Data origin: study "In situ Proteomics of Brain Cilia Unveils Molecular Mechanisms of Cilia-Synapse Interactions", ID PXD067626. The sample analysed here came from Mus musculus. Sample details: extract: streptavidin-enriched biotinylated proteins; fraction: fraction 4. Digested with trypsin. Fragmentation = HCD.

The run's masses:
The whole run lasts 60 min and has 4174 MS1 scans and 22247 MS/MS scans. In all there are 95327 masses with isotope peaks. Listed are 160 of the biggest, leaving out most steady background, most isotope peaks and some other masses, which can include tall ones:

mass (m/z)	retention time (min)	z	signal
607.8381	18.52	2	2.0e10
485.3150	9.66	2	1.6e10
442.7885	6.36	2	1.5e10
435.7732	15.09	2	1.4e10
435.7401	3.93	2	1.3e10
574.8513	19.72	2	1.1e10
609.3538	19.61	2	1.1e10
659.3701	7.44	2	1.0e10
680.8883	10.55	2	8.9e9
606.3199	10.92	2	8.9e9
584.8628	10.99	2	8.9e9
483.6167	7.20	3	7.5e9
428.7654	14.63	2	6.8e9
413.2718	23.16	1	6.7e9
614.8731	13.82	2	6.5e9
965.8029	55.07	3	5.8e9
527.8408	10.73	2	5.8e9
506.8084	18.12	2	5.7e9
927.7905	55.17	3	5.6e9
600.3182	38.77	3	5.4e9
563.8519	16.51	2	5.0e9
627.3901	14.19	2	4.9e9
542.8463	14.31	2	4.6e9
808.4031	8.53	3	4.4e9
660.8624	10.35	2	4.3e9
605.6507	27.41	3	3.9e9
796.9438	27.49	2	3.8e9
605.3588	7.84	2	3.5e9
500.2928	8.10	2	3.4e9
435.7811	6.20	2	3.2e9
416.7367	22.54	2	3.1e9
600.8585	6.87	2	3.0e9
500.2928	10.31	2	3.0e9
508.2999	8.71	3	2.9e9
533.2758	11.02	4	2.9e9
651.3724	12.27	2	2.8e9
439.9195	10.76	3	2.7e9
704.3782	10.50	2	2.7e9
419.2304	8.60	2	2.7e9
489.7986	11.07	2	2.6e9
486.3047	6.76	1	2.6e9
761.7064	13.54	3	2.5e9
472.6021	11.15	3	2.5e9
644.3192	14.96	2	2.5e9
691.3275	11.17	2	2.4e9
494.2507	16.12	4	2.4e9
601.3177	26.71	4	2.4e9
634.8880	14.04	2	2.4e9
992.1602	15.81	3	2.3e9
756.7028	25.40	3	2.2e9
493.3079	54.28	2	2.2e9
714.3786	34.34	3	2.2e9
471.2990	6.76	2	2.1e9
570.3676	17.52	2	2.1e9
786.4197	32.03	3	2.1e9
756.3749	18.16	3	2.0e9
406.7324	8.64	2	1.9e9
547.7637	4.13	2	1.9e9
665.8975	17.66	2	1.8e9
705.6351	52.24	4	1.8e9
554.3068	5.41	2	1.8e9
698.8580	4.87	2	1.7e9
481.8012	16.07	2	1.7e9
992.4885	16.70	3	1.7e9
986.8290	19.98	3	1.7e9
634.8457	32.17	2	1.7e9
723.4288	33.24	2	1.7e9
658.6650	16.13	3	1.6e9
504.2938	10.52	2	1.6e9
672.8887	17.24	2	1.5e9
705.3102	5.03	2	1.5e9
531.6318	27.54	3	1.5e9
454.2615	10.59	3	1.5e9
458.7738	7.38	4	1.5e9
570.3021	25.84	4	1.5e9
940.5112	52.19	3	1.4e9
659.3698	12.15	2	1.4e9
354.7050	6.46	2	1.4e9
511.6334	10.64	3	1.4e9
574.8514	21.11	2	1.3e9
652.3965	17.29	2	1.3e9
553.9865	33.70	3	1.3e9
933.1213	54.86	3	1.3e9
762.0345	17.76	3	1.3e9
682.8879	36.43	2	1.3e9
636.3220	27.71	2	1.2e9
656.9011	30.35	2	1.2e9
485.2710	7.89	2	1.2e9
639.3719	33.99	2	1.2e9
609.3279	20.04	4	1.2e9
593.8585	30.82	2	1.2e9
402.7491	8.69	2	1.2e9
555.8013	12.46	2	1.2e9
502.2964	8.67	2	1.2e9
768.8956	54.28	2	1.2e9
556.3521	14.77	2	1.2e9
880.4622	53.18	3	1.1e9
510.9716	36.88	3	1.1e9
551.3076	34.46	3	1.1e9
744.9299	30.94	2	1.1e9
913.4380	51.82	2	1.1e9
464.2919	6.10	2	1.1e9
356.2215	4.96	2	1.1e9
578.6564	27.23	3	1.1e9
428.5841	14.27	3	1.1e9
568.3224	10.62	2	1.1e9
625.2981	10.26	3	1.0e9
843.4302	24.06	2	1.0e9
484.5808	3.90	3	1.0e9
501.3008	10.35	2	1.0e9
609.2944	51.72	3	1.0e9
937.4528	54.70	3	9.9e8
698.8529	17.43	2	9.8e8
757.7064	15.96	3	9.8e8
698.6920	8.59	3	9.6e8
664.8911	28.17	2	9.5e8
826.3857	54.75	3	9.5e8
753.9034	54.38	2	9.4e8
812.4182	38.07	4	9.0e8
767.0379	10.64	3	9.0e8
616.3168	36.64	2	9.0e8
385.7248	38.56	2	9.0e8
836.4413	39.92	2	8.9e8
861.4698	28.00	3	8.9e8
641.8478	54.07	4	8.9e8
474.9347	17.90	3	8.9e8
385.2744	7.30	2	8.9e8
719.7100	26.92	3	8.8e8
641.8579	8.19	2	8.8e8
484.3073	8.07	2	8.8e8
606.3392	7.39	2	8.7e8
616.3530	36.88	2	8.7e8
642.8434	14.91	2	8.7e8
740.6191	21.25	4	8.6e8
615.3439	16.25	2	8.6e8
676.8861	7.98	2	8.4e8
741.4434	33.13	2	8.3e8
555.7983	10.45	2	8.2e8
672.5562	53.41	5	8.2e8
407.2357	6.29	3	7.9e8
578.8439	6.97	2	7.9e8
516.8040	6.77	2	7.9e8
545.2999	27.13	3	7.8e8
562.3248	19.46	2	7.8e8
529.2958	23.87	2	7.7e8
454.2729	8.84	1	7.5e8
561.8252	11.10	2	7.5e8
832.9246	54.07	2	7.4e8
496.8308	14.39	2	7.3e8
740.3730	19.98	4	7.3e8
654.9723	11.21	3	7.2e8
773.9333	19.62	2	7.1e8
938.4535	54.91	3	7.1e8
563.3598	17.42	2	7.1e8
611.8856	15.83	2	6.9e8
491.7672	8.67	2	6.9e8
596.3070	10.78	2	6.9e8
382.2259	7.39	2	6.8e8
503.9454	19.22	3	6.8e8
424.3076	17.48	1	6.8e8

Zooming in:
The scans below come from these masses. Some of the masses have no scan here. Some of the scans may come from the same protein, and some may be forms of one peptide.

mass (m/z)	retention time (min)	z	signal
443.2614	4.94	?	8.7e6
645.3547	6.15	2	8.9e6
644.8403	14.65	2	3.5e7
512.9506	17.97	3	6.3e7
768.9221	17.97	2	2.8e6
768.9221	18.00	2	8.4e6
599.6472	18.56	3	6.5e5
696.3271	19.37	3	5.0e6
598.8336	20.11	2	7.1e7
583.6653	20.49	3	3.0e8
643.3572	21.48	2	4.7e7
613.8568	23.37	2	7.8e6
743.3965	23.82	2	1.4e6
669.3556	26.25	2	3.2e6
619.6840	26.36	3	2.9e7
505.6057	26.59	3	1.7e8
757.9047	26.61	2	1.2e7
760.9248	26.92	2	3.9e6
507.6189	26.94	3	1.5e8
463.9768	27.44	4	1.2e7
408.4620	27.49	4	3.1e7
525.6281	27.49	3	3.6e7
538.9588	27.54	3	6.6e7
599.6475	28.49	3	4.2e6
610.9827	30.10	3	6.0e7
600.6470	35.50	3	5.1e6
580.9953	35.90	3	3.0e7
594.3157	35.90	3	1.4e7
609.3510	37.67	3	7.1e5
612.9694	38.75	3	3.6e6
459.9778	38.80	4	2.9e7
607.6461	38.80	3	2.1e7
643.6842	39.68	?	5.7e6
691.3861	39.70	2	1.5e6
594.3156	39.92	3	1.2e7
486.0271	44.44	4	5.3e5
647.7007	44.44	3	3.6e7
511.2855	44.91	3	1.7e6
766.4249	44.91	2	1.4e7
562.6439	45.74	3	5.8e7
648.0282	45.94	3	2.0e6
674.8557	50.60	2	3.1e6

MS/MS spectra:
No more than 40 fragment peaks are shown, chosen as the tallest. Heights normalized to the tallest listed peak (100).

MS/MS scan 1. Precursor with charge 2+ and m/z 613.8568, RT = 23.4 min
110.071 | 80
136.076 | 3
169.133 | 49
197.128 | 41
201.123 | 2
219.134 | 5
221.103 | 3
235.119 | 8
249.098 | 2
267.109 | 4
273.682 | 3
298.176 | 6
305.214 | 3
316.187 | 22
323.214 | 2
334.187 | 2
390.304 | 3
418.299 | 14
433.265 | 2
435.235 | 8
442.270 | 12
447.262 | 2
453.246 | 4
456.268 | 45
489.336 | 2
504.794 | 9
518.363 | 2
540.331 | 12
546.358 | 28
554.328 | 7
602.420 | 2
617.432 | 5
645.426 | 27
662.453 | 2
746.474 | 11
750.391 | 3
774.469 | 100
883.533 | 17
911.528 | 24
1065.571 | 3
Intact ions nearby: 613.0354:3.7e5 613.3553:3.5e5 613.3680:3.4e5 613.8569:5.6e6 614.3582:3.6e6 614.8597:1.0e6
Marked peaks:
110.071  imm H
169.133  internal PV-CO
197.128  internal PV
201.123  y_2-H2O
219.134  y_2
235.119  internal HP
249.098  internal EH-H2O
267.109  internal EH
298.176  y_3-H2O
305.214  whole tag
316.187  y_3
334.187  internal HPV
390.304  a_1
418.299  b_1
435.235  y_4-H2O
447.262  b_5-H2O^2
453.246  y_4
456.268  b_5^2
504.794  b_6^2
518.363  a_2
546.358  b_2
554.328  b_7^2
617.432  a_3
645.426  b_3
746.474  a_4
774.469  b_4
883.533  a_5
911.528  b_5
Candidates, best first: {"[+304.2071]-LQVEHPVT": "99%"}

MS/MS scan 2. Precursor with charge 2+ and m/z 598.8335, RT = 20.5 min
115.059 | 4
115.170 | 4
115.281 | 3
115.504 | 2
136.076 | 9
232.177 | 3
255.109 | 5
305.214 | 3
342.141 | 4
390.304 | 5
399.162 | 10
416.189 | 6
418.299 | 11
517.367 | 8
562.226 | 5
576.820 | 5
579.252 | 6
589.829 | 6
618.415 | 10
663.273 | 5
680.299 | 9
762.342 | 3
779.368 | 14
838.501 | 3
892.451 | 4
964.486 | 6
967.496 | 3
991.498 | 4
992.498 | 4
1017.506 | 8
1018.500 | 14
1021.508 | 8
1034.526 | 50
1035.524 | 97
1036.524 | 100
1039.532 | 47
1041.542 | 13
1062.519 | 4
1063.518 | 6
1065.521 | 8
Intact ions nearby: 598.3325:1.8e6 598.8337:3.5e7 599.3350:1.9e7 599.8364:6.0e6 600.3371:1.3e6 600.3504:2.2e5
Marked peaks:
136.076  imm Y
255.109  y_2-NH3
305.214  whole tag
342.141  y_3-NH3
390.304  a_1
399.162  y_4-NH3
416.189  y_4
418.299  b_1
517.367  b_2
562.226  y_5-NH3
579.252  y_5
589.829  parent-H2O^2
618.415  b_3
663.273  y_6-NH3
680.299  y_6
762.342  y_7-NH3
779.368  y_7
838.501  b_5
Candidates, best first: {"[+304.2071]-LVTYGSD[-18.0106]R": "75%", "[+304.2071]-LVTYGS[-18.0106]DR": "5%"}
Positional isomers that this scan does not fully resolve.

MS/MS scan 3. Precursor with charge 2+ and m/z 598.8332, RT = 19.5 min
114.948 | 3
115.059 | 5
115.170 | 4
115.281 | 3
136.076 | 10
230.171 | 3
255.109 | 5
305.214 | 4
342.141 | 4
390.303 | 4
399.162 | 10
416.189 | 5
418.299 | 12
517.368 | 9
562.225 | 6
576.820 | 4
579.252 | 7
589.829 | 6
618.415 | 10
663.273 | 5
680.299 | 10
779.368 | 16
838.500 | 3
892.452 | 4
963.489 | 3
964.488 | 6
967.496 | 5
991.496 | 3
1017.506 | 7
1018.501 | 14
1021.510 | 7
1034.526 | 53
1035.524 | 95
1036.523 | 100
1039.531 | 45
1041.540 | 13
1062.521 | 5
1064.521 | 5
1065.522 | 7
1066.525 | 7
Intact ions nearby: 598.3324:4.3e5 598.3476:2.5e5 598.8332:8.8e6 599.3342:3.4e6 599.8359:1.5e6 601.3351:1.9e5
Marked peaks:
136.076  imm Y
255.109  y_2-NH3
305.214  whole tag
342.141  y_3-NH3
390.303  a_1
399.162  y_4-NH3
416.189  y_4
418.299  b_1
517.368  b_2
562.225  y_5-NH3
579.252  y_5
589.829  parent-H2O^2
618.415  b_3
663.273  y_6-NH3
680.299  y_6
779.368  y_7
838.500  b_5
Candidates, best first: {"[+304.2071]-LVTYGSD[-18.0106]R": "75%", "[+304.2071]-LVTYGS[-18.0106]DR": "10%"}
Positional isomers that this scan does not fully resolve.

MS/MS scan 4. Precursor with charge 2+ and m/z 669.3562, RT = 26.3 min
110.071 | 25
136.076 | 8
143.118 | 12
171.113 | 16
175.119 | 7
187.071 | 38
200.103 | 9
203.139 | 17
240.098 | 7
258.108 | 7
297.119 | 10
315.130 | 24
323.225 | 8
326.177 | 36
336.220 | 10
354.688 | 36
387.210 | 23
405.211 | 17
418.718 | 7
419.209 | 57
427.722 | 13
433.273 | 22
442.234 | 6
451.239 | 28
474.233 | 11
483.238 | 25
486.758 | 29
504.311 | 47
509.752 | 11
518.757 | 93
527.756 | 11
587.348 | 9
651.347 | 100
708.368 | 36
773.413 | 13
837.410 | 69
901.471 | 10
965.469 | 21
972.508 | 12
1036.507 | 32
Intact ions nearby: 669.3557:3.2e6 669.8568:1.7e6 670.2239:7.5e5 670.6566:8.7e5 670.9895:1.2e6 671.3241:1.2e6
Marked peaks:
203.139  y_2
297.119  internal GEQ-H2O
315.130  internal GEQ
433.273  b_1
504.311  b_2
587.348  b_3-CH4SO
651.347  b_3
708.368  b_4
773.413  b_5-CH4SO
837.410  b_5
901.471  b_6-CH4SO
965.469  b_6
972.508  b_7-CH4SO
1036.507  b_7
Candidates, best first: {"[+304.2071]-QAM[+15.9949]GEQAVAL": "99%"}

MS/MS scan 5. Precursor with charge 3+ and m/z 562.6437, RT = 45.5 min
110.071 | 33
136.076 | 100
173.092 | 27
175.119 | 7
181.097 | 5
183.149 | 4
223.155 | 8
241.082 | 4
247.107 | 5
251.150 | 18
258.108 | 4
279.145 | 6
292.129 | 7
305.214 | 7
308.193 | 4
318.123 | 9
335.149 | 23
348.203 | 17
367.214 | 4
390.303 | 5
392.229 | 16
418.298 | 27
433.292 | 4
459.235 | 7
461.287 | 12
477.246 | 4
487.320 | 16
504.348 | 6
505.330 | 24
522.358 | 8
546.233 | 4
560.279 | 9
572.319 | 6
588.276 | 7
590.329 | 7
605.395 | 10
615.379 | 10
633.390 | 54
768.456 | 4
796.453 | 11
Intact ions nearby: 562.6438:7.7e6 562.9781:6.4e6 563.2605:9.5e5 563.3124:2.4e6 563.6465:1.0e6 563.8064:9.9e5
Marked peaks:
110.071  imm H
136.076  imm Y
173.092  y_2
223.155  internal IH-CO
251.150  internal IH
258.108  internal QE
292.129  internal QY
305.214  whole tag
348.203  internal PIH
390.303  a_1
418.298  b_1
461.287  internal PIHL
477.246  internal EPIH
487.320  b_2-H2O
505.330  b_2
605.395  a_3
615.379  b_3-H2O
633.390  b_3
768.456  a_4
796.453  b_4
Candidates, best first: {"[+304.2071]-LSQYQEPIHLPG": "55%"}

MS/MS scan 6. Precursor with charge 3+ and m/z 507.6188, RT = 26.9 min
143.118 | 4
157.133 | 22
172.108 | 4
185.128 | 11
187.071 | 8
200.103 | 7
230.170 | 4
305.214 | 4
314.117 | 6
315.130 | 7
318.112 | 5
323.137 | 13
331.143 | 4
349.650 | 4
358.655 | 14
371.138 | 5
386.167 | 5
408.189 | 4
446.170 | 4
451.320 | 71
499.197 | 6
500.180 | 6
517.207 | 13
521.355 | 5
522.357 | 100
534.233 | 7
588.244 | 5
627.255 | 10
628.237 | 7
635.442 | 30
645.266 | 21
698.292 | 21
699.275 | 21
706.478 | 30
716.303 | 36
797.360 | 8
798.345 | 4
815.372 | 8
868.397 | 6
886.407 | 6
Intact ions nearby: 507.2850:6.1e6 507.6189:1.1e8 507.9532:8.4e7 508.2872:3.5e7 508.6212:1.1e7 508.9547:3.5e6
Marked peaks:
157.133  internal AL-CO
172.108  a_2
185.128  internal AL
187.071  internal GE
200.103  b_2
305.214  whole tag
314.117  b_3-NH3
315.130  internal GEQ
318.112  internal MGE
331.143  b_3
371.138  b_4-NH3
386.167  internal GEQA
446.170  internal MGEQ
451.320  y_1
499.197  b_5-H2O
500.180  b_5-NH3
517.207  b_5
522.357  y_2
627.255  b_6-H2O
628.237  b_6-NH3
635.442  y_3
645.266  b_6
698.292  b_7-H2O
699.275  b_7-NH3
706.478  y_4
716.303  b_7
797.360  b_8-H2O
798.345  b_8-NH3
815.372  b_8
868.397  b_9-H2O
886.407  b_9
Candidates, best first: {"QAMGEQAVALAK[+304.2071]": "99%"}

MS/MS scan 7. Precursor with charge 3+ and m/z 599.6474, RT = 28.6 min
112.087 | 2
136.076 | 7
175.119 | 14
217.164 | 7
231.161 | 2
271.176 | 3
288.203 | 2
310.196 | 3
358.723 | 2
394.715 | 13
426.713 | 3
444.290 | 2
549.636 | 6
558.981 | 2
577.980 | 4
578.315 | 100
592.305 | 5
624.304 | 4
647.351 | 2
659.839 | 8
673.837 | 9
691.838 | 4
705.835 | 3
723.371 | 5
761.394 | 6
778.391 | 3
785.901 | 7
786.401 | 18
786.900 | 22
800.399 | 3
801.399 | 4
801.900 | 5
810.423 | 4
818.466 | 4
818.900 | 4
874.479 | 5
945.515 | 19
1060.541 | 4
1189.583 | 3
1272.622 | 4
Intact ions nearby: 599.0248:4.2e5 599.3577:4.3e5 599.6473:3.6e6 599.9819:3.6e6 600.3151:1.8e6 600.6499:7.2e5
Marked peaks:
112.087  imm R-NH3
136.076  imm Y
175.119  y_1
231.161  b_1^2
271.176  y_2-NH3
288.203  y_2
426.713  b_4^2
578.315  parent-CH4SO^3
624.304  b_8^2
647.351  y_5-NH3
705.835  b_9^2
761.394  y_6
874.479  y_7
945.515  y_8
1060.541  y_9
1189.583  y_10
1272.622  y_11-CH4SO
Candidates, best first: {"[+304.2071]-RM[+15.9949]EDALD[-18.0106]NYVIR": "90%"}

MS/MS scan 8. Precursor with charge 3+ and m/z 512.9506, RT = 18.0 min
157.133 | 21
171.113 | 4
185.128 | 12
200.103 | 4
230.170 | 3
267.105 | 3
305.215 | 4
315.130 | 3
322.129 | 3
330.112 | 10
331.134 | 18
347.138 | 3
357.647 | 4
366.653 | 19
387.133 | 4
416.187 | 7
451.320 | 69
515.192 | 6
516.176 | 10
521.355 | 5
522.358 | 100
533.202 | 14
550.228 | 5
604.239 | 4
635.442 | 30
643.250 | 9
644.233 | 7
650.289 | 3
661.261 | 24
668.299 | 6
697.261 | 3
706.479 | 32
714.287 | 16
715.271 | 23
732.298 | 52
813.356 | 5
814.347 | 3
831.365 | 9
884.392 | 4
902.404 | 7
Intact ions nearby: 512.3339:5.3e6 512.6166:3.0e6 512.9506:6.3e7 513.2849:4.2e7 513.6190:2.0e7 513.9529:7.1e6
Relative to scan 6, the neutral mass is about 16.00 Da heavier. Shared peaks include scan 6's b_2, y_1, y_2, y_3 and y_4. Shifted by that mass: that scan's b_3 to 347.138, b_5 to 533.202, b_6 to 661.261, b_7 to 732.298, b_8 to 831.365.
Marked peaks:
157.133  internal AL-CO
171.113  internal AV
185.128  internal AL
200.103  b_2
305.215  whole tag
315.130  internal GEQ
330.112  b_3-NH3
347.138  b_3
387.133  b_4-NH3
451.320  y_1
515.192  b_5-H2O
516.176  b_5-NH3
522.358  y_2
533.202  b_5
635.442  y_3
643.250  b_6-H2O
644.233  b_6-NH3
661.261  b_6
668.299  b_7-CH4SO
706.479  y_4
714.287  b_7-H2O
715.271  b_7-NH3
732.298  b_7
813.356  b_8-H2O
814.347  b_8-NH3
831.365  b_8
884.392  b_9-H2O
902.404  b_9
Candidates, best first: {"QAM[+15.9949]GEQAVALAK[+304.2071]": "99%"}

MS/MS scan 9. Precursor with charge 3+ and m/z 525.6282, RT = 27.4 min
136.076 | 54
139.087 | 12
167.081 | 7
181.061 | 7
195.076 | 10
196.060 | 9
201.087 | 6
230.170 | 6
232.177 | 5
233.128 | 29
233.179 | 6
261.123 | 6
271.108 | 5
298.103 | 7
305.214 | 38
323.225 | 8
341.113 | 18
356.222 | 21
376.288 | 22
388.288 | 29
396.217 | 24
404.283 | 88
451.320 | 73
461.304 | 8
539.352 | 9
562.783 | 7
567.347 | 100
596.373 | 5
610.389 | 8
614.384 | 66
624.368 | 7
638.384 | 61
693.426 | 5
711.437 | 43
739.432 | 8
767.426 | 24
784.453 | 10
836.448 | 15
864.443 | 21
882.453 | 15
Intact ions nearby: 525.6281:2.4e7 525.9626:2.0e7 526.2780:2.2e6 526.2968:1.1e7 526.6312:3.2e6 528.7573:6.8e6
Marked peaks:
136.076  imm Y
167.081  internal D[-18.0106]P-CO
195.076  internal D[-18.0106]P
201.087  internal AE
233.128  internal PY-CO
261.123  internal PY
298.103  internal AED[-18.0106]
305.214  whole tag
356.222  y_3^2
376.288  a_1
396.217  y_4-NH3^2
404.283  b_1
451.320  y_1
539.352  a_2
567.347  b_2
596.373  y_2-H2O
610.389  a_3
614.384  y_2
638.384  b_3
693.426  y_3-H2O
711.437  y_3
739.432  a_4
767.426  b_4
836.448  a_5
864.443  b_5
Candidates, best first: {"[+304.2071]-VYAED[-18.0106]PYK[+304.2071]": "90%"}

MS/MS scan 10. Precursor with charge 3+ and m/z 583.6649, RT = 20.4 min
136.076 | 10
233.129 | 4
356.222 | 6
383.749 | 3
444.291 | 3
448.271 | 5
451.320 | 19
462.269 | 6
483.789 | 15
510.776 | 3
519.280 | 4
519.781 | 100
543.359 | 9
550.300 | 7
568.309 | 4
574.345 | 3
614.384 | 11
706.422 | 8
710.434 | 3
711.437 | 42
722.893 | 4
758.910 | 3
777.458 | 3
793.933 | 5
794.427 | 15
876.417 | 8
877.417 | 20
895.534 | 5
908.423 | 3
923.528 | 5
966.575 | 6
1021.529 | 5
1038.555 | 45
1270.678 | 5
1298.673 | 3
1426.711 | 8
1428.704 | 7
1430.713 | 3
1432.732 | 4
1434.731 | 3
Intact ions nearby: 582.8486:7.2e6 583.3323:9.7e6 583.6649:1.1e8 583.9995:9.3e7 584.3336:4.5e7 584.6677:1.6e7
Relative to scan 9, this peptide measures about 174.11 Da heavier. Shared peaks include that scan's y_1, y_2, y_3 and y_3^2. Moved by the same mass: that scan's b_5 to 1038.555 (b_6 here).
Marked peaks:
136.076  imm Y
356.222  y_3^2
451.320  y_1
462.269  b_5^2
510.776  b_6-H2O^2
519.781  b_6^2
543.359  b_2-NH3
568.309  b_7^2
614.384  y_2
706.422  b_3-NH3
711.437  y_3
777.458  b_4-NH3
895.534  a_5
923.528  b_5
1021.529  b_6-NH3
1038.555  b_6
1270.678  a_8
1298.673  b_8
Candidates, best first: {"[+304.2071]-RVYAEDPYK[+304.2071]": "99%"}

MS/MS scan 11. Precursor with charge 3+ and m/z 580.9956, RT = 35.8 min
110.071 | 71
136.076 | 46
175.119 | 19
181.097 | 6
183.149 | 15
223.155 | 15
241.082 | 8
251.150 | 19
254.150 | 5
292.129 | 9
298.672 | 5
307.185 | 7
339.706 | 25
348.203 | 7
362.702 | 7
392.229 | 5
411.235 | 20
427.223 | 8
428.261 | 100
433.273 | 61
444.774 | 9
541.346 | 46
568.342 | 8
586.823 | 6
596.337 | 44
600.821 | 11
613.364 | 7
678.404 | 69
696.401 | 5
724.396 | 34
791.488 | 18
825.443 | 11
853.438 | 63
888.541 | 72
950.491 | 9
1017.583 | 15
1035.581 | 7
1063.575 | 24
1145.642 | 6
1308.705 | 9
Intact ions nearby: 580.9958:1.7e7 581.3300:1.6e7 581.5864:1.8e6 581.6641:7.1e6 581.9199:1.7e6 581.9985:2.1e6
Marked peaks:
110.071  imm H
136.076  imm Y
175.119  y_1
223.155  internal IH-CO
251.150  internal IH
254.150  internal PGV
292.129  internal YQ
339.706  y_6^2
348.203  internal PIH
411.235  y_4-NH3
428.261  y_4
433.273  b_1
444.774  y_8^2
541.346  y_5
568.342  a_2
596.337  b_2
600.821  b_7^2
678.404  y_6
696.401  a_3
724.396  b_3
791.488  y_7
825.443  a_4
853.438  b_4
888.541  y_8
950.491  b_5
1017.583  y_9
1035.581  a_6
1063.575  b_6
1145.642  y_10
1308.705  y_11
Candidates, best first: {"[+304.2071]-QYQEPIHLPGVR": "99%"}

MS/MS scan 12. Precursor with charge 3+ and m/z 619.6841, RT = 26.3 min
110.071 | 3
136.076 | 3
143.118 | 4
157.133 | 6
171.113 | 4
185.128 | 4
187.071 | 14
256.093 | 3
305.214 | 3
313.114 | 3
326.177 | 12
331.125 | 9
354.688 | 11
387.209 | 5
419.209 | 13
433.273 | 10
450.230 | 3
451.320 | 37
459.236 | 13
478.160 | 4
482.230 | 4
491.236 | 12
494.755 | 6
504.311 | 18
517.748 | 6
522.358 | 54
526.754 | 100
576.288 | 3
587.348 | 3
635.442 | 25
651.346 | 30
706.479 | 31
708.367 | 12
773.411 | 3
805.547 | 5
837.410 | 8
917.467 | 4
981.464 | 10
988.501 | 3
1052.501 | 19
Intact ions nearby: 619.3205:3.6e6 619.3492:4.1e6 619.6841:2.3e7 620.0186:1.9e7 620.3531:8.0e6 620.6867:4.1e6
Against scan 6, the neutral mass is about 336.20 Da heavier. Shared peaks include that scan's y_1, y_2, y_3 and y_4. Shifted by that mass: scan 6's b_6 to 981.464, b_7 to 1052.501.
Marked peaks:
143.118  internal AV-CO
157.133  internal AL-CO
171.113  internal AV
185.128  internal AL
187.071  internal GE
305.214  whole tag
433.273  b_1
451.320  y_1
478.160  internal M[+31.9898]GEQ
504.311  b_2
522.358  y_2
587.348  y_9-NH3^2
635.442  y_3
706.479  y_4
805.547  y_5
981.464  b_6
1052.501  b_7
Candidates, best first: {"[+304.2071]-QAM[+31.9898]GEQAVALAK[+304.2071]": "90%"}

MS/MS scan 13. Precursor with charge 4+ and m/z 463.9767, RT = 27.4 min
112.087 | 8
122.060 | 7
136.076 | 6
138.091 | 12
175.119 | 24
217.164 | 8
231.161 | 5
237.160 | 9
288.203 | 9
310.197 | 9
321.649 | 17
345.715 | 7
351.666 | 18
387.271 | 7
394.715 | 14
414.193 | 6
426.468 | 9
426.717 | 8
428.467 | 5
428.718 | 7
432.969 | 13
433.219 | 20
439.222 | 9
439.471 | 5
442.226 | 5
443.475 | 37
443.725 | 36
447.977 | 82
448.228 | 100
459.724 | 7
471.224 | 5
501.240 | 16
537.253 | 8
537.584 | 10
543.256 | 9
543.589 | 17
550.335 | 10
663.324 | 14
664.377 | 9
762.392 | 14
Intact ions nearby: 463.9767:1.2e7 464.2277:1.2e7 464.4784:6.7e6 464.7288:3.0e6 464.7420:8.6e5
Compared with scan 7, the neutral mass is about 55.96 Da heavier. Shared peaks include scan 7's b_1^2, b_4^2, y_1 and y_2.
Marked peaks:
112.087  imm R-NH3
136.076  imm Y
175.119  y_1
231.161  b_1^2
288.203  y_2
387.271  y_3
426.717  b_4^2
447.977  parent-CH4SO^4
448.228  parent-CH4SO^4 isotope
459.724  parent-NH3^4
501.240  y_8^2
550.335  y_4
664.377  y_5
Candidates, best first: {"[+304.2071]-RM[+15.9949]EDALDNYVIR plus a calcium ion in place of two protons (+37.947 Da), site not determined": "90%"}

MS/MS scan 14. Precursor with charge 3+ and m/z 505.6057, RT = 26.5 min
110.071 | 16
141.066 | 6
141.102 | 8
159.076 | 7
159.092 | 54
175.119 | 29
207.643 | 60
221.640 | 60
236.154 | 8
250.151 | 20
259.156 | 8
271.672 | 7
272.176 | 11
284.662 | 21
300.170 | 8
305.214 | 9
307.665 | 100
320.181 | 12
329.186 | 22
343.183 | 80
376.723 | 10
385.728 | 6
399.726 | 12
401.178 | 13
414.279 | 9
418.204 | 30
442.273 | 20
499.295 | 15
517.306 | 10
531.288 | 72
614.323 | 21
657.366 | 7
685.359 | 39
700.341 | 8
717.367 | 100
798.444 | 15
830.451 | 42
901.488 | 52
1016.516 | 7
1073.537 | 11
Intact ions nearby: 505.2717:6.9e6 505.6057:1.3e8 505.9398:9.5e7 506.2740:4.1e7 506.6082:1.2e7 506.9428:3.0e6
Marked peaks:
110.071  imm H
159.092  imm W
175.119  y_1
221.640  b_1^2
250.151  b_2^2
272.176  internal LW-CO
300.170  internal LW
305.214  whole tag
307.665  b_3^2
343.183  b_4^2
399.726  b_5^2
401.178  y_3-NH3
414.279  a_1
418.204  y_3
442.273  b_1
499.295  b_2
531.288  y_4
614.323  b_3
657.366  a_4
685.359  b_4
700.341  y_5-NH3
717.367  y_5
798.444  b_5
830.451  y_6
901.488  y_7
1016.516  y_8
1073.537  y_9
Candidates, best first: {"[+304.2071]-HGN[+0.9840]ALWLNER": "99%"}

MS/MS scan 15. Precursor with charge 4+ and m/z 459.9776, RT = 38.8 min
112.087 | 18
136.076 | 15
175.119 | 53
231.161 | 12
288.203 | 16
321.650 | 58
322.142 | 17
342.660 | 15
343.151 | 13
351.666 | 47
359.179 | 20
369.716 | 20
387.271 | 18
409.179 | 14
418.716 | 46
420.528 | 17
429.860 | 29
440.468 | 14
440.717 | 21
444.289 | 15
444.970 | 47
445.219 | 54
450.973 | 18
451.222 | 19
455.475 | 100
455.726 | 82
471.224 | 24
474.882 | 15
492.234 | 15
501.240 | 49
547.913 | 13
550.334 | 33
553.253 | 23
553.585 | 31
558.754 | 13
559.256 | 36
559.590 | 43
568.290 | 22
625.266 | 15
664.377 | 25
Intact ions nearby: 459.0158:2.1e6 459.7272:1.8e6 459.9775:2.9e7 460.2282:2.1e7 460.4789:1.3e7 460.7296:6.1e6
Compared with scan 13, the neutral mass is about 16.00 Da lighter. Recurring here: scan 13's b_1^2, y_1, y_2, y_3, y_4, y_5 and y_8^2. Moved by the same mass, divided by the ion's charge: scan 13's b_4^2 to 418.716.
Marked peaks:
112.087  imm R-NH3
136.076  imm Y
175.119  y_1
231.161  b_1^2
288.203  y_2
387.271  y_3
409.179  y_6^2
418.716  b_4^2
455.475  parent-H2O^4
455.726  parent-NH3^4
492.234  y_8-H2O^2
501.240  y_8^2
550.334  y_4
558.754  y_9^2
664.377  y_5
Candidates, best first: {"[+304.2071]-RMEDALDNYVIR + a calcium ion in place of two protons (+37.947 Da) (site open)": "90%"}

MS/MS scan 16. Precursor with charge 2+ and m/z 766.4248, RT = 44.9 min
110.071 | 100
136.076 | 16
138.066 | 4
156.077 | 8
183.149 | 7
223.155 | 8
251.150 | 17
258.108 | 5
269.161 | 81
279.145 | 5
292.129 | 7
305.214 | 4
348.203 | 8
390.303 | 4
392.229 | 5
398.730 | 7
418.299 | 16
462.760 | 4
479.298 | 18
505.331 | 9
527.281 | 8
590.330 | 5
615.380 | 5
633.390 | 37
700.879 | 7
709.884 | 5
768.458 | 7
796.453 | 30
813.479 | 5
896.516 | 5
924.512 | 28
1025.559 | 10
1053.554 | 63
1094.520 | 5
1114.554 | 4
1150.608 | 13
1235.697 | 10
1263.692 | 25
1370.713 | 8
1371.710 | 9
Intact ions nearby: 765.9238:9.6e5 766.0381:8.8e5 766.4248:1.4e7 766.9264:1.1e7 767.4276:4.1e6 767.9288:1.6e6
Marked peaks:
110.071  imm H
136.076  imm Y
251.150  y_2-H2O
258.108  internal QE
269.161  y_2
292.129  internal QY
305.214  whole tag
348.203  internal PIH
390.303  a_1
418.299  b_1
479.298  y_4
505.331  b_2
590.330  y_5-H2O
615.380  b_3-H2O
633.390  b_3
700.879  b_9^2
768.458  a_4
796.453  b_4
896.516  a_5
924.512  b_5
1025.559  a_6
1053.554  b_6
1114.554  y_9
1150.608  b_7
1235.697  a_8
1263.692  b_8
Candidates, best first: {"[+304.2071]-LSQYQEPIHL": "99%"}

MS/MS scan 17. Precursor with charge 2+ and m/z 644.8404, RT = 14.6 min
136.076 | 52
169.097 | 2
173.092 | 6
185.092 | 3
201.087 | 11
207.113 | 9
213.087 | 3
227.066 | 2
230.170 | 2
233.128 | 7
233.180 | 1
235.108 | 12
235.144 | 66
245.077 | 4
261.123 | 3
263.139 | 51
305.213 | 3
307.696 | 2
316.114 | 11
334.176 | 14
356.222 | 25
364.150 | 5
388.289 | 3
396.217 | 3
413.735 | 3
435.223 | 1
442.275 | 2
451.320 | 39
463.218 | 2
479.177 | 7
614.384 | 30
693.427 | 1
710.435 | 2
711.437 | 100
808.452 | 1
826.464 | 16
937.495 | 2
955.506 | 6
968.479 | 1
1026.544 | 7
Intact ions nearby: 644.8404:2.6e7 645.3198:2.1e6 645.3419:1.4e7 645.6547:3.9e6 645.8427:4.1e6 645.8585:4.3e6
Relative to scan 9, the neutral mass is about 286.20 Da lighter. Shared peaks include scan 9's y_1, y_2 and y_3.
Marked peaks:
136.076  imm Y
173.092  internal AE-CO
185.092  internal DP-CO
201.087  internal AE
207.113  internal YA-CO
213.087  internal DP
227.066  internal ED-H2O
233.128  internal PY-CO
235.108  internal YA
235.144  a_2
245.077  internal ED
261.123  internal PY
263.139  b_2
305.213  whole tag
316.114  internal AED
334.176  b_3
364.150  internal YAE
413.735  y_4^2
435.223  a_4
451.320  y_1
463.218  b_4
479.177  internal YAED
614.384  y_2
693.427  y_3-H2O
711.437  y_3
808.452  y_4-H2O
826.464  y_4
937.495  y_5-H2O
955.506  y_5
1026.544  y_6
Candidates, best first: {"VYAEDPYK[+304.2071]": "99%"}

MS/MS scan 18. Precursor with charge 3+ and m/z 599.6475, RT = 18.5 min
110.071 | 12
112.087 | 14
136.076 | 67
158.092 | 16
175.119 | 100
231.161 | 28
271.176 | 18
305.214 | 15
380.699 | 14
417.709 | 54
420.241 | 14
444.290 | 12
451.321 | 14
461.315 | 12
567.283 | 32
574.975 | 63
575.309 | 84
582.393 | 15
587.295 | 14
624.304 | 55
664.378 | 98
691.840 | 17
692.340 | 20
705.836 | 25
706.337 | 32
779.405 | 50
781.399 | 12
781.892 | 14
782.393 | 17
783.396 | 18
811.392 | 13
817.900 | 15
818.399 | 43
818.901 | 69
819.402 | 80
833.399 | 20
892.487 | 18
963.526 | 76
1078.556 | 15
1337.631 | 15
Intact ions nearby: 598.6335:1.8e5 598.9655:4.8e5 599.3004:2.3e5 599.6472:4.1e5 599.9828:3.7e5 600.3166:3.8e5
The same precursor as scan 7, but 10 min earlier. A modification may sit on another residue here, which would move the fragments between the two sites. Recurring here: that scan's b_1^2, b_8^2, b_9^2 and y_1.
Marked peaks:
112.087  imm R-NH3
136.076  imm Y
158.092  y_1-NH3
175.119  y_1
231.161  b_1^2
271.176  y_2-NH3
305.214  whole tag
417.709  b_4^2
461.315  b_1
567.283  b_7^2
624.304  b_8^2
664.378  y_5
705.836  b_9^2
706.337  b_9^2 isotope
779.405  y_6
892.487  y_7
963.526  y_8
1078.556  y_9
Candidates, best first: {"[+304.2071]-RM[+15.9949]E[-18.0106]DALDNYVIR": "80%", "[+304.2071]-RM[+15.9949]ED[-18.0106]ALDNYVIR": "10%"}
Positional isomers that this scan does not fully resolve.

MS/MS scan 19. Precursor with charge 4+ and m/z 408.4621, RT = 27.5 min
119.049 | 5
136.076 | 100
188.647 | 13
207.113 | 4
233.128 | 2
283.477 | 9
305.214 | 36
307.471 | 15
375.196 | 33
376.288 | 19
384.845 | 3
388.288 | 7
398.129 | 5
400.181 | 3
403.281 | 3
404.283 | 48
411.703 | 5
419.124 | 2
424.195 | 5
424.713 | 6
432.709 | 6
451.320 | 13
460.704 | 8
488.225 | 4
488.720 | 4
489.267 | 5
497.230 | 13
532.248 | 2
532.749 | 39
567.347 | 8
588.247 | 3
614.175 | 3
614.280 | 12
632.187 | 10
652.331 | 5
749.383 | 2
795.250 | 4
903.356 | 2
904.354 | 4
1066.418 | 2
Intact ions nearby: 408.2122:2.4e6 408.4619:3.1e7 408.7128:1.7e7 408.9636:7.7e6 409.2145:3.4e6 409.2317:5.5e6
Marked peaks: no ion series assigned
Candidates, best first: no reliable match

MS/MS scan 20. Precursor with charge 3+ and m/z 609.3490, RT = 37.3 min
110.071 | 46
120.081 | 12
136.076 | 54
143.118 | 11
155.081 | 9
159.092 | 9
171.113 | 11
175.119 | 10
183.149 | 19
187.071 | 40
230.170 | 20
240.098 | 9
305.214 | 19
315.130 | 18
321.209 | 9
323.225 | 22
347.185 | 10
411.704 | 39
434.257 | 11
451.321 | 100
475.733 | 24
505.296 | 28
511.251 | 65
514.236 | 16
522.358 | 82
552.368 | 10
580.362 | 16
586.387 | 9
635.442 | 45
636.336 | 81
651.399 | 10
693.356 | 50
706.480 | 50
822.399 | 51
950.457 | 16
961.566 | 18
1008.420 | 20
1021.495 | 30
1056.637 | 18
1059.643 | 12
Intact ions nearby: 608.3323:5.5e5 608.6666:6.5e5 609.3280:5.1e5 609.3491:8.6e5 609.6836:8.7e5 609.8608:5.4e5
Relative to scan 6, the neutral mass is about 305.19 Da heavier. Shared peaks include that scan's y_1, y_2, y_3 and y_4. Moved by the same mass: scan 6's b_2 to 505.296, b_3 to 636.336, b_5 to 822.399, b_6 to 950.457, b_7 to 1021.495.
Marked peaks:
143.118  internal AV-CO
171.113  internal AV
187.071  internal GE
305.214  whole tag
315.130  internal GEQ
434.257  b_1
451.321  y_1
505.296  b_2
522.358  y_2
635.442  y_3
636.336  b_3
693.356  b_4
706.480  y_4
822.399  b_5
950.457  b_6
1021.495  b_7
Candidates, best first: {"[+304.2071]-Q[+0.9840]AMGEQAVALAK[+304.2071]": "99%"}

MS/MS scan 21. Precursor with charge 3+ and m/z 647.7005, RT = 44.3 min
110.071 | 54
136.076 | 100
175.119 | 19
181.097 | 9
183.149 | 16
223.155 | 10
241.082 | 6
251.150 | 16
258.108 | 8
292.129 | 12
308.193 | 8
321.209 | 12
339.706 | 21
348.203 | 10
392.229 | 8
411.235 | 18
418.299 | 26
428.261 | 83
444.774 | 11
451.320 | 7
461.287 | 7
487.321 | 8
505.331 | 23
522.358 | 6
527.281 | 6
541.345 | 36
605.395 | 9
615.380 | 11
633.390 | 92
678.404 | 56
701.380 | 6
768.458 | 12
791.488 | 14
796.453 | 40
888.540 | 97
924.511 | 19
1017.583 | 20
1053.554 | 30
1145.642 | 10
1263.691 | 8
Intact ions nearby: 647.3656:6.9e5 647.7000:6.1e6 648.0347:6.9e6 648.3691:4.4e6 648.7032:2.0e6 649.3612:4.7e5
Against scan 11, the neutral mass is about 200.11 Da heavier. Shared peaks include scan 11's y_5, y_6, y_6^2, y_7, y_8, y_8^2, y_9 and y_10. Shifted by that mass: scan 11's b_1 to 633.390 (b_3 here), b_2 to 796.453 (b_4 here), b_3 to 924.511 (b_5 here), b_4 to 1053.554 (b_6 here), b_6 to 1263.691 (b_8 here).
Marked peaks:
110.071  imm H
136.076  imm Y
175.119  y_1
223.155  internal IH-CO
251.150  internal IH
258.108  internal QE
292.129  internal QY
339.706  y_6^2
348.203  internal PIH
411.235  y_4-NH3
418.299  b_1
428.261  y_4
444.774  y_8^2
461.287  internal PIHL
487.321  b_2-H2O
505.331  b_2
541.345  y_5
605.395  a_3
615.380  b_3-H2O
633.390  b_3
678.404  y_6
768.458  a_4
791.488  y_7
796.453  b_4
888.540  y_8
924.511  b_5
1017.583  y_9
1053.554  b_6
1145.642  y_10
1263.691  b_8
Candidates, best first: {"[+304.2071]-LSQYQEPIHLPGVR": "99%"}

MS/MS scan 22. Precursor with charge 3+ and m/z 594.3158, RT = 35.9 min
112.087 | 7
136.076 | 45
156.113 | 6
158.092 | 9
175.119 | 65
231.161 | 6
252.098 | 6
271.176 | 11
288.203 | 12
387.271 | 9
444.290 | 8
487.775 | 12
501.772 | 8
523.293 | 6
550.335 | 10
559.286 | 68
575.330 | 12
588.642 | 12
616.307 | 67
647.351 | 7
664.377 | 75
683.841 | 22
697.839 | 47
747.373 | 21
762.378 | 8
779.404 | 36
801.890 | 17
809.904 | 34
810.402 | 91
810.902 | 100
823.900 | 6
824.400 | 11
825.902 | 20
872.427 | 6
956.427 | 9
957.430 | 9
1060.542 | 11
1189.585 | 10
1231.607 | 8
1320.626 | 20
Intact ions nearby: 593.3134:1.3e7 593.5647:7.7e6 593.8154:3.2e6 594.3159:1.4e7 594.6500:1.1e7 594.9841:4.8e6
Relative to scan 7, the neutral mass is about 15.99 Da lighter. Recurring here: that scan's b_1^2, y_1, y_2, y_9 and y_10. Shifted by that mass, divided by the ion's charge: that scan's b_8^2 to 616.307, b_9^2 to 697.839.
Marked peaks:
112.087  imm R-NH3
136.076  imm Y
158.092  y_1-NH3
175.119  y_1
231.161  b_1^2
271.176  y_2-NH3
288.203  y_2
387.271  y_3
501.772  b_6^2
550.335  y_4
559.286  b_7^2
575.330  b_2-NH3
588.642  parent-NH3^3
616.307  b_8^2
647.351  y_5-NH3
664.377  y_5
697.839  b_9^2
747.373  b_10^2
762.378  y_6-NH3
779.404  y_6
872.427  b_5-NH3
1060.542  y_9
1189.585  y_10
1231.607  b_8
1320.626  y_11
Candidates, best first: {"[+304.2071]-RMED[-18.0106]ALDNYVIR": "80%", "[+304.2071]-RME[-18.0106]DALDNYVIR": "10%"}
Positional isomers that this scan does not fully resolve.

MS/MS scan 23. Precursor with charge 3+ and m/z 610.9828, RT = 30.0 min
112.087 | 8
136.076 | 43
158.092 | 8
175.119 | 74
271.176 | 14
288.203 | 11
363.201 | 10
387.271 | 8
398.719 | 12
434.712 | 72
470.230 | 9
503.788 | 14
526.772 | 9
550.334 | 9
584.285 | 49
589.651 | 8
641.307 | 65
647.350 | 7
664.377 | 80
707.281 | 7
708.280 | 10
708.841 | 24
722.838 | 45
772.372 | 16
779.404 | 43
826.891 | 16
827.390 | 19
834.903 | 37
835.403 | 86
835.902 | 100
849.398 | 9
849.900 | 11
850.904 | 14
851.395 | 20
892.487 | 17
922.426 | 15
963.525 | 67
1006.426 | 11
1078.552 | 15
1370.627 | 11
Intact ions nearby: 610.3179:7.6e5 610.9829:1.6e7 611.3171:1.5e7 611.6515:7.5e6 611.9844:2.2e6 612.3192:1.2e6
Compared with scan 15, this peptide measures about 5.95 Da lighter. Shared peaks include that scan's y_1, y_2, y_3, y_4 and y_5.
Marked peaks:
112.087  imm R-NH3
136.076  imm Y
158.092  y_1-NH3
175.119  y_1
271.176  y_2-NH3
288.203  y_2
387.271  y_3
434.712  b_4^2
470.230  b_5^2
526.772  b_6^2
550.334  y_4
584.285  b_7^2
641.307  b_8^2
647.350  y_5-NH3
664.377  y_5
722.838  b_9^2
772.372  b_10^2
779.404  y_6
851.395  b_4-NH3
892.487  y_7
922.426  b_5-NH3
963.525  y_8
1078.552  y_9
1370.627  y_11
Candidates, best first: {"[+304.2071]-RM[+31.9898]EDALDNYVIR": "85%"}

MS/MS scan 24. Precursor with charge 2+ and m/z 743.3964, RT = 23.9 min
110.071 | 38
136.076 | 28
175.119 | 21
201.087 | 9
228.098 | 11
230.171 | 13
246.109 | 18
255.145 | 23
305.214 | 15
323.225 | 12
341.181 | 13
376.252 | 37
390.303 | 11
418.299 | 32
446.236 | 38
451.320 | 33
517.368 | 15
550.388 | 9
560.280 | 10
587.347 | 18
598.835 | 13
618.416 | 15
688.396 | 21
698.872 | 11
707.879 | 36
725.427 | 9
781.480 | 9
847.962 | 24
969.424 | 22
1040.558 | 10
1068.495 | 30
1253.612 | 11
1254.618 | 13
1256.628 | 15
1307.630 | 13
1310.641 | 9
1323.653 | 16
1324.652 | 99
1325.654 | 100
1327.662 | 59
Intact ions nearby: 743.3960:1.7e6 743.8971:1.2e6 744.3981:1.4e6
Marked peaks:
136.076  imm Y
201.087  y_2-H2O
305.214  whole tag
390.303  a_1
418.299  b_1
446.236  y_4
517.368  b_2
598.835  b_8^2
618.416  b_3
698.872  b_10^2
781.480  b_4
969.424  y_9
1040.558  b_7
1068.495  y_10
Candidates, best first: {"[+304.2071]-LVTYGSDRAEA": "99%"}

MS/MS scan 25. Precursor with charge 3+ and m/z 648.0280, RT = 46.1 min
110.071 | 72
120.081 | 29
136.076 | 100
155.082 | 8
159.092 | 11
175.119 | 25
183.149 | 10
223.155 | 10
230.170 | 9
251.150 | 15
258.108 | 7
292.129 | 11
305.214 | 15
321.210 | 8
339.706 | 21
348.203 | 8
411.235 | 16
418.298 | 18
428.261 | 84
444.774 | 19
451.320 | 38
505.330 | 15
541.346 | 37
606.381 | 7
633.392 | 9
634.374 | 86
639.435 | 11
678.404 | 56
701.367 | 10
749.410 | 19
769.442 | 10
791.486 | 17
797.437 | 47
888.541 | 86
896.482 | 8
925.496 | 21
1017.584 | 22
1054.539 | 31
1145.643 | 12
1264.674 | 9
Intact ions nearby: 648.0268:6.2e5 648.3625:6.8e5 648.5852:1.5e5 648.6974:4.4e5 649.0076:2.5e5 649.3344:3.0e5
Compared with scan 21, the neutral mass is about 0.98 Da heavier. Shared peaks include scan 21's y_5, y_6, y_6^2, y_7, y_8, y_8^2, y_9 and y_10. Moved by the same mass: scan 21's b_3 to 634.374, b_4 to 797.437, b_5 to 925.496, b_6 to 1054.539, b_8 to 1264.674.
Marked peaks:
110.071  imm H
136.076  imm Y
155.082  internal PG
175.119  y_1
223.155  internal IH-CO
251.150  internal IH
258.108  internal QE
292.129  internal YQ
305.214  whole tag
339.706  y_6^2
348.203  internal PIH
411.235  y_4-NH3
418.298  b_1
428.261  y_4
444.774  y_8^2
505.330  b_2
541.346  y_5
606.381  a_3
634.374  b_3
678.404  y_6
701.367  b_9^2
769.442  a_4
791.486  y_7
797.437  b_4
888.541  y_8
925.496  b_5
1017.584  y_9
1054.539  b_6
1145.643  y_10
1264.674  b_8
Candidates, best first: {"[+304.2071]-LSQ[+0.9840]YQEPIHLPGVR": "99%"}

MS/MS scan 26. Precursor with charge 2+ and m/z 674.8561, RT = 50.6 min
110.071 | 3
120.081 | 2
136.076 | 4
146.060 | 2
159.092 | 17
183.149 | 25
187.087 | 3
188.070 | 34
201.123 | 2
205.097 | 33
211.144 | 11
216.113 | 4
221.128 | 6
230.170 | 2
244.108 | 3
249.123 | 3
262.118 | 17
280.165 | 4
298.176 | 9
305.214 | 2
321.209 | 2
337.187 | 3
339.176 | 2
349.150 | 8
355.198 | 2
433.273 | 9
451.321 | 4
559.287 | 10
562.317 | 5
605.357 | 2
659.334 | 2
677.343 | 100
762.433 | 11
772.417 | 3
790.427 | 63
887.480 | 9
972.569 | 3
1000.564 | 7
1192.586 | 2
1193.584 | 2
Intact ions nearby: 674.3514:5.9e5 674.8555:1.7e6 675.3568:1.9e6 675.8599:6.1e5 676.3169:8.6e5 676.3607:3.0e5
Marked peaks:
159.092  imm W
183.149  internal IP-CO
187.087  y_1-H2O
201.123  internal IS
205.097  y_1
211.144  internal IP
244.108  y_2-H2O
262.118  y_2
280.165  internal PIS-H2O
298.176  internal PIS
305.214  whole tag
349.150  y_3
355.198  internal PISG
433.273  b_1
559.287  y_5
562.317  b_2
659.334  b_3-H2O
677.343  b_3
762.433  a_4
772.417  b_4-H2O
790.427  b_4
887.480  b_5
972.569  a_6
1000.564  b_6
Candidates, best first: {"[+304.2071]-QEDIPISGW": "99%"}

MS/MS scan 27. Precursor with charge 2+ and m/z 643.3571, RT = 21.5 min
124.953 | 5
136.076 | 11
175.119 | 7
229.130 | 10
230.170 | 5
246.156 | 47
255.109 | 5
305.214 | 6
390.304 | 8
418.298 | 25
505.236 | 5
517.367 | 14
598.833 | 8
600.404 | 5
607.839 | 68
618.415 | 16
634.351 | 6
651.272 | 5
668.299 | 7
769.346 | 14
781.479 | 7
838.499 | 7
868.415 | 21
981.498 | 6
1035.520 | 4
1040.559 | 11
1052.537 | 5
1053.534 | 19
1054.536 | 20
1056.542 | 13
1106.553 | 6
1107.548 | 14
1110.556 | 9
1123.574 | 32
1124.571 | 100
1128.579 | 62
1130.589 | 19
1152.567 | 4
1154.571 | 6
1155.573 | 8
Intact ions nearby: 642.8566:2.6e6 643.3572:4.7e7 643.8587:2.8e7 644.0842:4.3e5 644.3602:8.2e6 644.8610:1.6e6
Compared with scan 24, this peptide measures about 200.08 Da lighter. Recurring here: scan 24's b_1, b_2, b_3, b_4, b_7 and b_8^2. Shifted by that mass: scan 24's y_4 to 246.156 (y_2 here), y_9 to 769.346 (y_7 here), y_10 to 868.415 (y_8 here).
Marked peaks:
136.076  imm Y
229.130  y_2-NH3
246.156  y_2
305.214  whole tag
390.304  a_1
418.298  b_1
505.236  y_5
517.367  b_2
598.833  b_8^2
600.404  b_3-H2O
618.415  b_3
634.351  parent-H2O^2
651.272  y_6-NH3
668.299  y_6
769.346  y_7
781.479  b_4
838.499  b_5
868.415  y_8
1040.559  b_7
Candidates, best first: {"[+304.2071]-LVTYGSDRA": "99%"}

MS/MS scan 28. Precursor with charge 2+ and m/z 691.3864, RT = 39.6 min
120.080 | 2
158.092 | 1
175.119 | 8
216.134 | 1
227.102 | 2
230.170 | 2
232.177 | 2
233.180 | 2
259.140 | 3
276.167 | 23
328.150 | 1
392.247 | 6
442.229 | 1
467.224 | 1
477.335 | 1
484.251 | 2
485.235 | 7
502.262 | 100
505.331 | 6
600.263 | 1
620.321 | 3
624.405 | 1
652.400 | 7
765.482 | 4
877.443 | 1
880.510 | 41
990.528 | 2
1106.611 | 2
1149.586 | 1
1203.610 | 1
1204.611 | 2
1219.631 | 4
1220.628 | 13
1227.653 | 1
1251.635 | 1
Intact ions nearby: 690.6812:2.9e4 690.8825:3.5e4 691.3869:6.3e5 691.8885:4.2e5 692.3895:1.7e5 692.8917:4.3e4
Marked peaks:
120.080  imm F
158.092  y_1-NH3
175.119  y_1
227.102  internal PE
259.140  y_2-NH3
276.167  y_2
328.150  internal PET
392.247  b_1
477.335  a_2
484.251  y_4-H2O
485.235  y_4-NH3
502.262  y_4
505.331  b_2
600.263  y_5-NH3
624.405  a_3
652.400  b_3
765.482  b_4
877.443  y_7
880.510  b_5
990.528  y_8
1106.611  b_7
Candidates, best first: {"[+304.2071]-SIFLDPETR": "99%"}

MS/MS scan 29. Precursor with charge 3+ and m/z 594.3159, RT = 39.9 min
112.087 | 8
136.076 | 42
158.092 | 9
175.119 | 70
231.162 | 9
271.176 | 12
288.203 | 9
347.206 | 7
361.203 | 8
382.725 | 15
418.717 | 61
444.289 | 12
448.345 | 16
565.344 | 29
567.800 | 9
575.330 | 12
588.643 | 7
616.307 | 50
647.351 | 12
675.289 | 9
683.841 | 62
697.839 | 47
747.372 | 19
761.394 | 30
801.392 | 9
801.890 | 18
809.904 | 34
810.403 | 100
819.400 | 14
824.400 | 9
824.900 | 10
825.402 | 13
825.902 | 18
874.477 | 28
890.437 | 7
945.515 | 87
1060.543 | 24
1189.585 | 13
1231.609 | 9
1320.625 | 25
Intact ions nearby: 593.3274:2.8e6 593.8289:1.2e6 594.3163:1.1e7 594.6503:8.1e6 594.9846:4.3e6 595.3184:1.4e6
Relative to scan 7, this peptide measures about 15.99 Da lighter. The peaks in common include scan 7's b_1^2, y_1, y_2, y_6, y_7, y_8, y_9 and y_10. Moved by the same mass, divided by the ion's charge: scan 7's b_4^2 to 418.717, b_8^2 to 616.307, b_9^2 to 697.839.
Marked peaks:
112.087  imm R-NH3
136.076  imm Y
158.092  y_1-NH3
175.119  y_1
231.162  b_1^2
271.176  y_2-NH3
288.203  y_2
361.203  b_3^2
418.717  b_4^2
575.330  b_2-NH3
588.643  parent-NH3^3
616.307  b_8^2
647.351  y_5-NH3
697.839  b_9^2
747.372  b_10^2
761.394  y_6
819.400  b_4-NH3
874.477  y_7
890.437  b_5-NH3
945.515  y_8
1060.543  y_9
1189.585  y_10
1231.609  b_8
1320.625  y_11
Candidates, best first: {"[+304.2071]-RMEDALD[-18.0106]NYVIR": "90%"}

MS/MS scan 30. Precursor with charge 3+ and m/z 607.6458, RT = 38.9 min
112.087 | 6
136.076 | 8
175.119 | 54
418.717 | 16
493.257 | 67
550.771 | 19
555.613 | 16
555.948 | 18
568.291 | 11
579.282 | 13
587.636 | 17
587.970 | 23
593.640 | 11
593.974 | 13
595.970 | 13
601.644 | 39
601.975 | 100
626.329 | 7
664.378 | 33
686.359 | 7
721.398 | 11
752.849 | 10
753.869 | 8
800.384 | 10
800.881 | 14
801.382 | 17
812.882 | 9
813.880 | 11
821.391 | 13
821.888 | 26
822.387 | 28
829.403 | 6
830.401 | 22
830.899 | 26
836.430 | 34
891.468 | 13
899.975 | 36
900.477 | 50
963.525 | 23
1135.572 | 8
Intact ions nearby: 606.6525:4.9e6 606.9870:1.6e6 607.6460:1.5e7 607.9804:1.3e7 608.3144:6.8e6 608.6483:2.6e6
Marked peaks:
112.087  imm R-NH3
136.076  imm Y
175.119  y_1
418.717  b_4^2
493.257  y_8^2
550.771  y_9^2
579.282  b_7^2
601.644  parent-H2O^3
601.975  parent-NH3^3
664.378  y_5
721.398  b_3
801.382  y_6
836.430  b_4
Candidates, best first: {"[+304.2071]-RMEDALDNYVIR with a sodium ion in place of a proton (+21.982 Da); the site is not settled": "35%"}

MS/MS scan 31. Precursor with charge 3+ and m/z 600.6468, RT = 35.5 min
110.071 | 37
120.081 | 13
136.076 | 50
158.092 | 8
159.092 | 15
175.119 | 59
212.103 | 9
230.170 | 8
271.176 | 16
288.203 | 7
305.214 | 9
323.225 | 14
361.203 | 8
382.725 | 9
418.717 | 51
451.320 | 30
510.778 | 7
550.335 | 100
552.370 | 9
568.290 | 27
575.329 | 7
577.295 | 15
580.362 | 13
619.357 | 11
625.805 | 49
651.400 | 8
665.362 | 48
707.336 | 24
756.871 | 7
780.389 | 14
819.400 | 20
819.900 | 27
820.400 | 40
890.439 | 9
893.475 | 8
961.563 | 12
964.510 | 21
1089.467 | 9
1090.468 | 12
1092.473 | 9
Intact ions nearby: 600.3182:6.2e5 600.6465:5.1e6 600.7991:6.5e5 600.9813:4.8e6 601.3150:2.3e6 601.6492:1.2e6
Compared with scan 29, this peptide measures about 18.99 Da heavier. Shared peaks include scan 29's b_3^2, b_4^2, y_1 and y_2. Shifted by that mass, divided by the ion's charge: scan 29's b_8^2 to 625.805, b_9^2 to 707.336, b_10^2 to 756.871, y_6 to 780.389, y_7 to 893.475.
Marked peaks:
136.076  imm Y
158.092  y_1-NH3
175.119  y_1
271.176  y_2-NH3
288.203  y_2
305.214  whole tag
361.203  b_3^2
418.717  b_4^2
510.778  b_6^2
550.335  y_4
568.290  b_7^2
575.329  b_2-NH3
625.805  b_8^2
665.362  y_5
707.336  b_9^2
756.871  b_10^2
780.389  y_6
819.400  b_4-NH3
890.439  b_5-NH3
893.475  y_7
964.510  y_8
Candidates, best first: {"[+304.2071]-RMEDALDN[+0.9840]YVIR": "99%"}

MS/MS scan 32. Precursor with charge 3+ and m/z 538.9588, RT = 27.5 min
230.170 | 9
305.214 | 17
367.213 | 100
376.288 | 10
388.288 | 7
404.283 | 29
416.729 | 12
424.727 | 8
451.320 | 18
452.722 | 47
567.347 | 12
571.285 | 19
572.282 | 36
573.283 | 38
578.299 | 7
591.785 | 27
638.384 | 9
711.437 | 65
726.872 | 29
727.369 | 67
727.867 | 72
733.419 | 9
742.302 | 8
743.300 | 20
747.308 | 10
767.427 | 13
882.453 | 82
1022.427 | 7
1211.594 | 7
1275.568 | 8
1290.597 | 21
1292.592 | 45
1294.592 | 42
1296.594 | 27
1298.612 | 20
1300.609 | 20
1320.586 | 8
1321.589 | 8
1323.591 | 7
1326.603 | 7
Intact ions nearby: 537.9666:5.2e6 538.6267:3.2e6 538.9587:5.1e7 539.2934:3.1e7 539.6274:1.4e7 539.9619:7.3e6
Marked peaks: no ion series assigned
Candidates, best first: no confident match

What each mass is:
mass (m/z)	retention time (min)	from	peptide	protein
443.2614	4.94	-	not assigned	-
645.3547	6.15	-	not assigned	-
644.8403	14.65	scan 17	VYAEDPYK[+304.2071]	Pcca
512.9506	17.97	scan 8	QAM[+15.9949]GEQAVALAK[+304.2071]	Pcca
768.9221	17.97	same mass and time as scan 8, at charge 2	QAM[+15.9949]GEQAVALAK[+304.2071]	Pcca
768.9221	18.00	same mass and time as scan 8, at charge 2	QAM[+15.9949]GEQAVALAK[+304.2071]	Pcca
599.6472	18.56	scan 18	[+304.2071]-RM[+15.9949]E[-18.0106]DALDNYVIR (site uncertain)	Pcca
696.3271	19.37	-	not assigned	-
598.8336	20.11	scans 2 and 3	[+304.2071]-LVTYGSD[-18.0106]R (site uncertain)	Pcca
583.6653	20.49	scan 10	[+304.2071]-RVYAEDPYK[+304.2071]	Pcca
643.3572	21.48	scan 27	[+304.2071]-LVTYGSDRA	Pcca
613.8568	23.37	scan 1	[+304.2071]-LQVEHPVT	Pcca (or a close relative)
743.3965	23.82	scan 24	[+304.2071]-LVTYGSDRAEA	Pcca
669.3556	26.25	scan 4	[+304.2071]-QAM[+15.9949]GEQAVAL	Pcca
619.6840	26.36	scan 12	[+304.2071]-QAM[+31.9898]GEQAVALAK[+304.2071]	Pcca
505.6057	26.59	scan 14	[+304.2071]-HGN[+0.9840]ALWLNER	Pcca
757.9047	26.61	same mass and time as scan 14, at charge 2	[+304.2071]-HGN[+0.9840]ALWLNER	Pcca
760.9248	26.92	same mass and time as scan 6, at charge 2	QAMGEQAVALAK[+304.2071]	Pcca
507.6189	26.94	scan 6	QAMGEQAVALAK[+304.2071]	Pcca
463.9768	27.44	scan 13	[+304.2071]-RM[+15.9949]EDALDNYVIR with a calcium ion in place of two protons (+37.947 Da) (unlocalised)	Pcca
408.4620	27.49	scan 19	not assigned	-
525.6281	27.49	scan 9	[+304.2071]-VYAED[-18.0106]PYK[+304.2071]	Pcca
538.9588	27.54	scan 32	not assigned	-
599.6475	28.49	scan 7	[+304.2071]-RM[+15.9949]EDALD[-18.0106]NYVIR	Pcca
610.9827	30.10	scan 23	[+304.2071]-RM[+31.9898]EDALDNYVIR	Pcca
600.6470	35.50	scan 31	[+304.2071]-RMEDALDN[+0.9840]YVIR	Pcca
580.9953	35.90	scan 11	[+304.2071]-QYQEPIHLPGVR	Pcca
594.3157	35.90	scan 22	[+304.2071]-RMED[-18.0106]ALDNYVIR (site uncertain)	Pcca
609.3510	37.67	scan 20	[+304.2071]-Q[+0.9840]AMGEQAVALAK[+304.2071]	Pcca
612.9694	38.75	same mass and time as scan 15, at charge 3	[+304.2071]-RMEDALDNYVIR plus a calcium ion in place of two protons (+37.947 Da), site not determined	Pcca
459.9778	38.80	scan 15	[+304.2071]-RMEDALDNYVIR with a calcium ion in place of two protons (+37.947 Da) (unlocalised)	Pcca
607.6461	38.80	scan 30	[+304.2071]-RMEDALDNYVIR plus a sodium ion in place of a proton (+21.982 Da), site not determined (only a guess)	Pcca, if the peptide is right
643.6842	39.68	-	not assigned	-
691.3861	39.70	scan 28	[+304.2071]-SIFLDPETR	Pcca
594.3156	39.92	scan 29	[+304.2071]-RMEDALD[-18.0106]NYVIR	Pcca
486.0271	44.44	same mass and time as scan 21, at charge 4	[+304.2071]-LSQYQEPIHLPGVR	Pcca
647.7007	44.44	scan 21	[+304.2071]-LSQYQEPIHLPGVR	Pcca
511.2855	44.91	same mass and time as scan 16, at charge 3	[+304.2071]-LSQYQEPIHL	Pcca
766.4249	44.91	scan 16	[+304.2071]-LSQYQEPIHL	Pcca
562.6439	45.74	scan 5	[+304.2071]-LSQYQEPIHLPG (uncertain)	Pcca, if the peptide is right
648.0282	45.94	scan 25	[+304.2071]-LSQ[+0.9840]YQEPIHLPGVR	Pcca
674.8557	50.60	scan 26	[+304.2071]-QEDIPISGW	Pcca

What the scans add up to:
- Scans 1, 2, 3, 4, 6, 7, 8, 9, 10, 11, 12, 13, 14, 15, 16, 17, 18, 20, 21, 22, 23, 24, 25, 26, 27, 28, 29 and 31: 15 peptides of Propionyl-CoA carboxylase alpha chain, mitochondrial (Pcca, Q91ZA3). These scans cover residues 275-284, 301-321, 350-357, 382-390, 395-403, 413-426, 448-458 and 461-472 of its 724 residues. 1 of the peptides could also come from a close relative. Scans 5 and 30 may belong here too.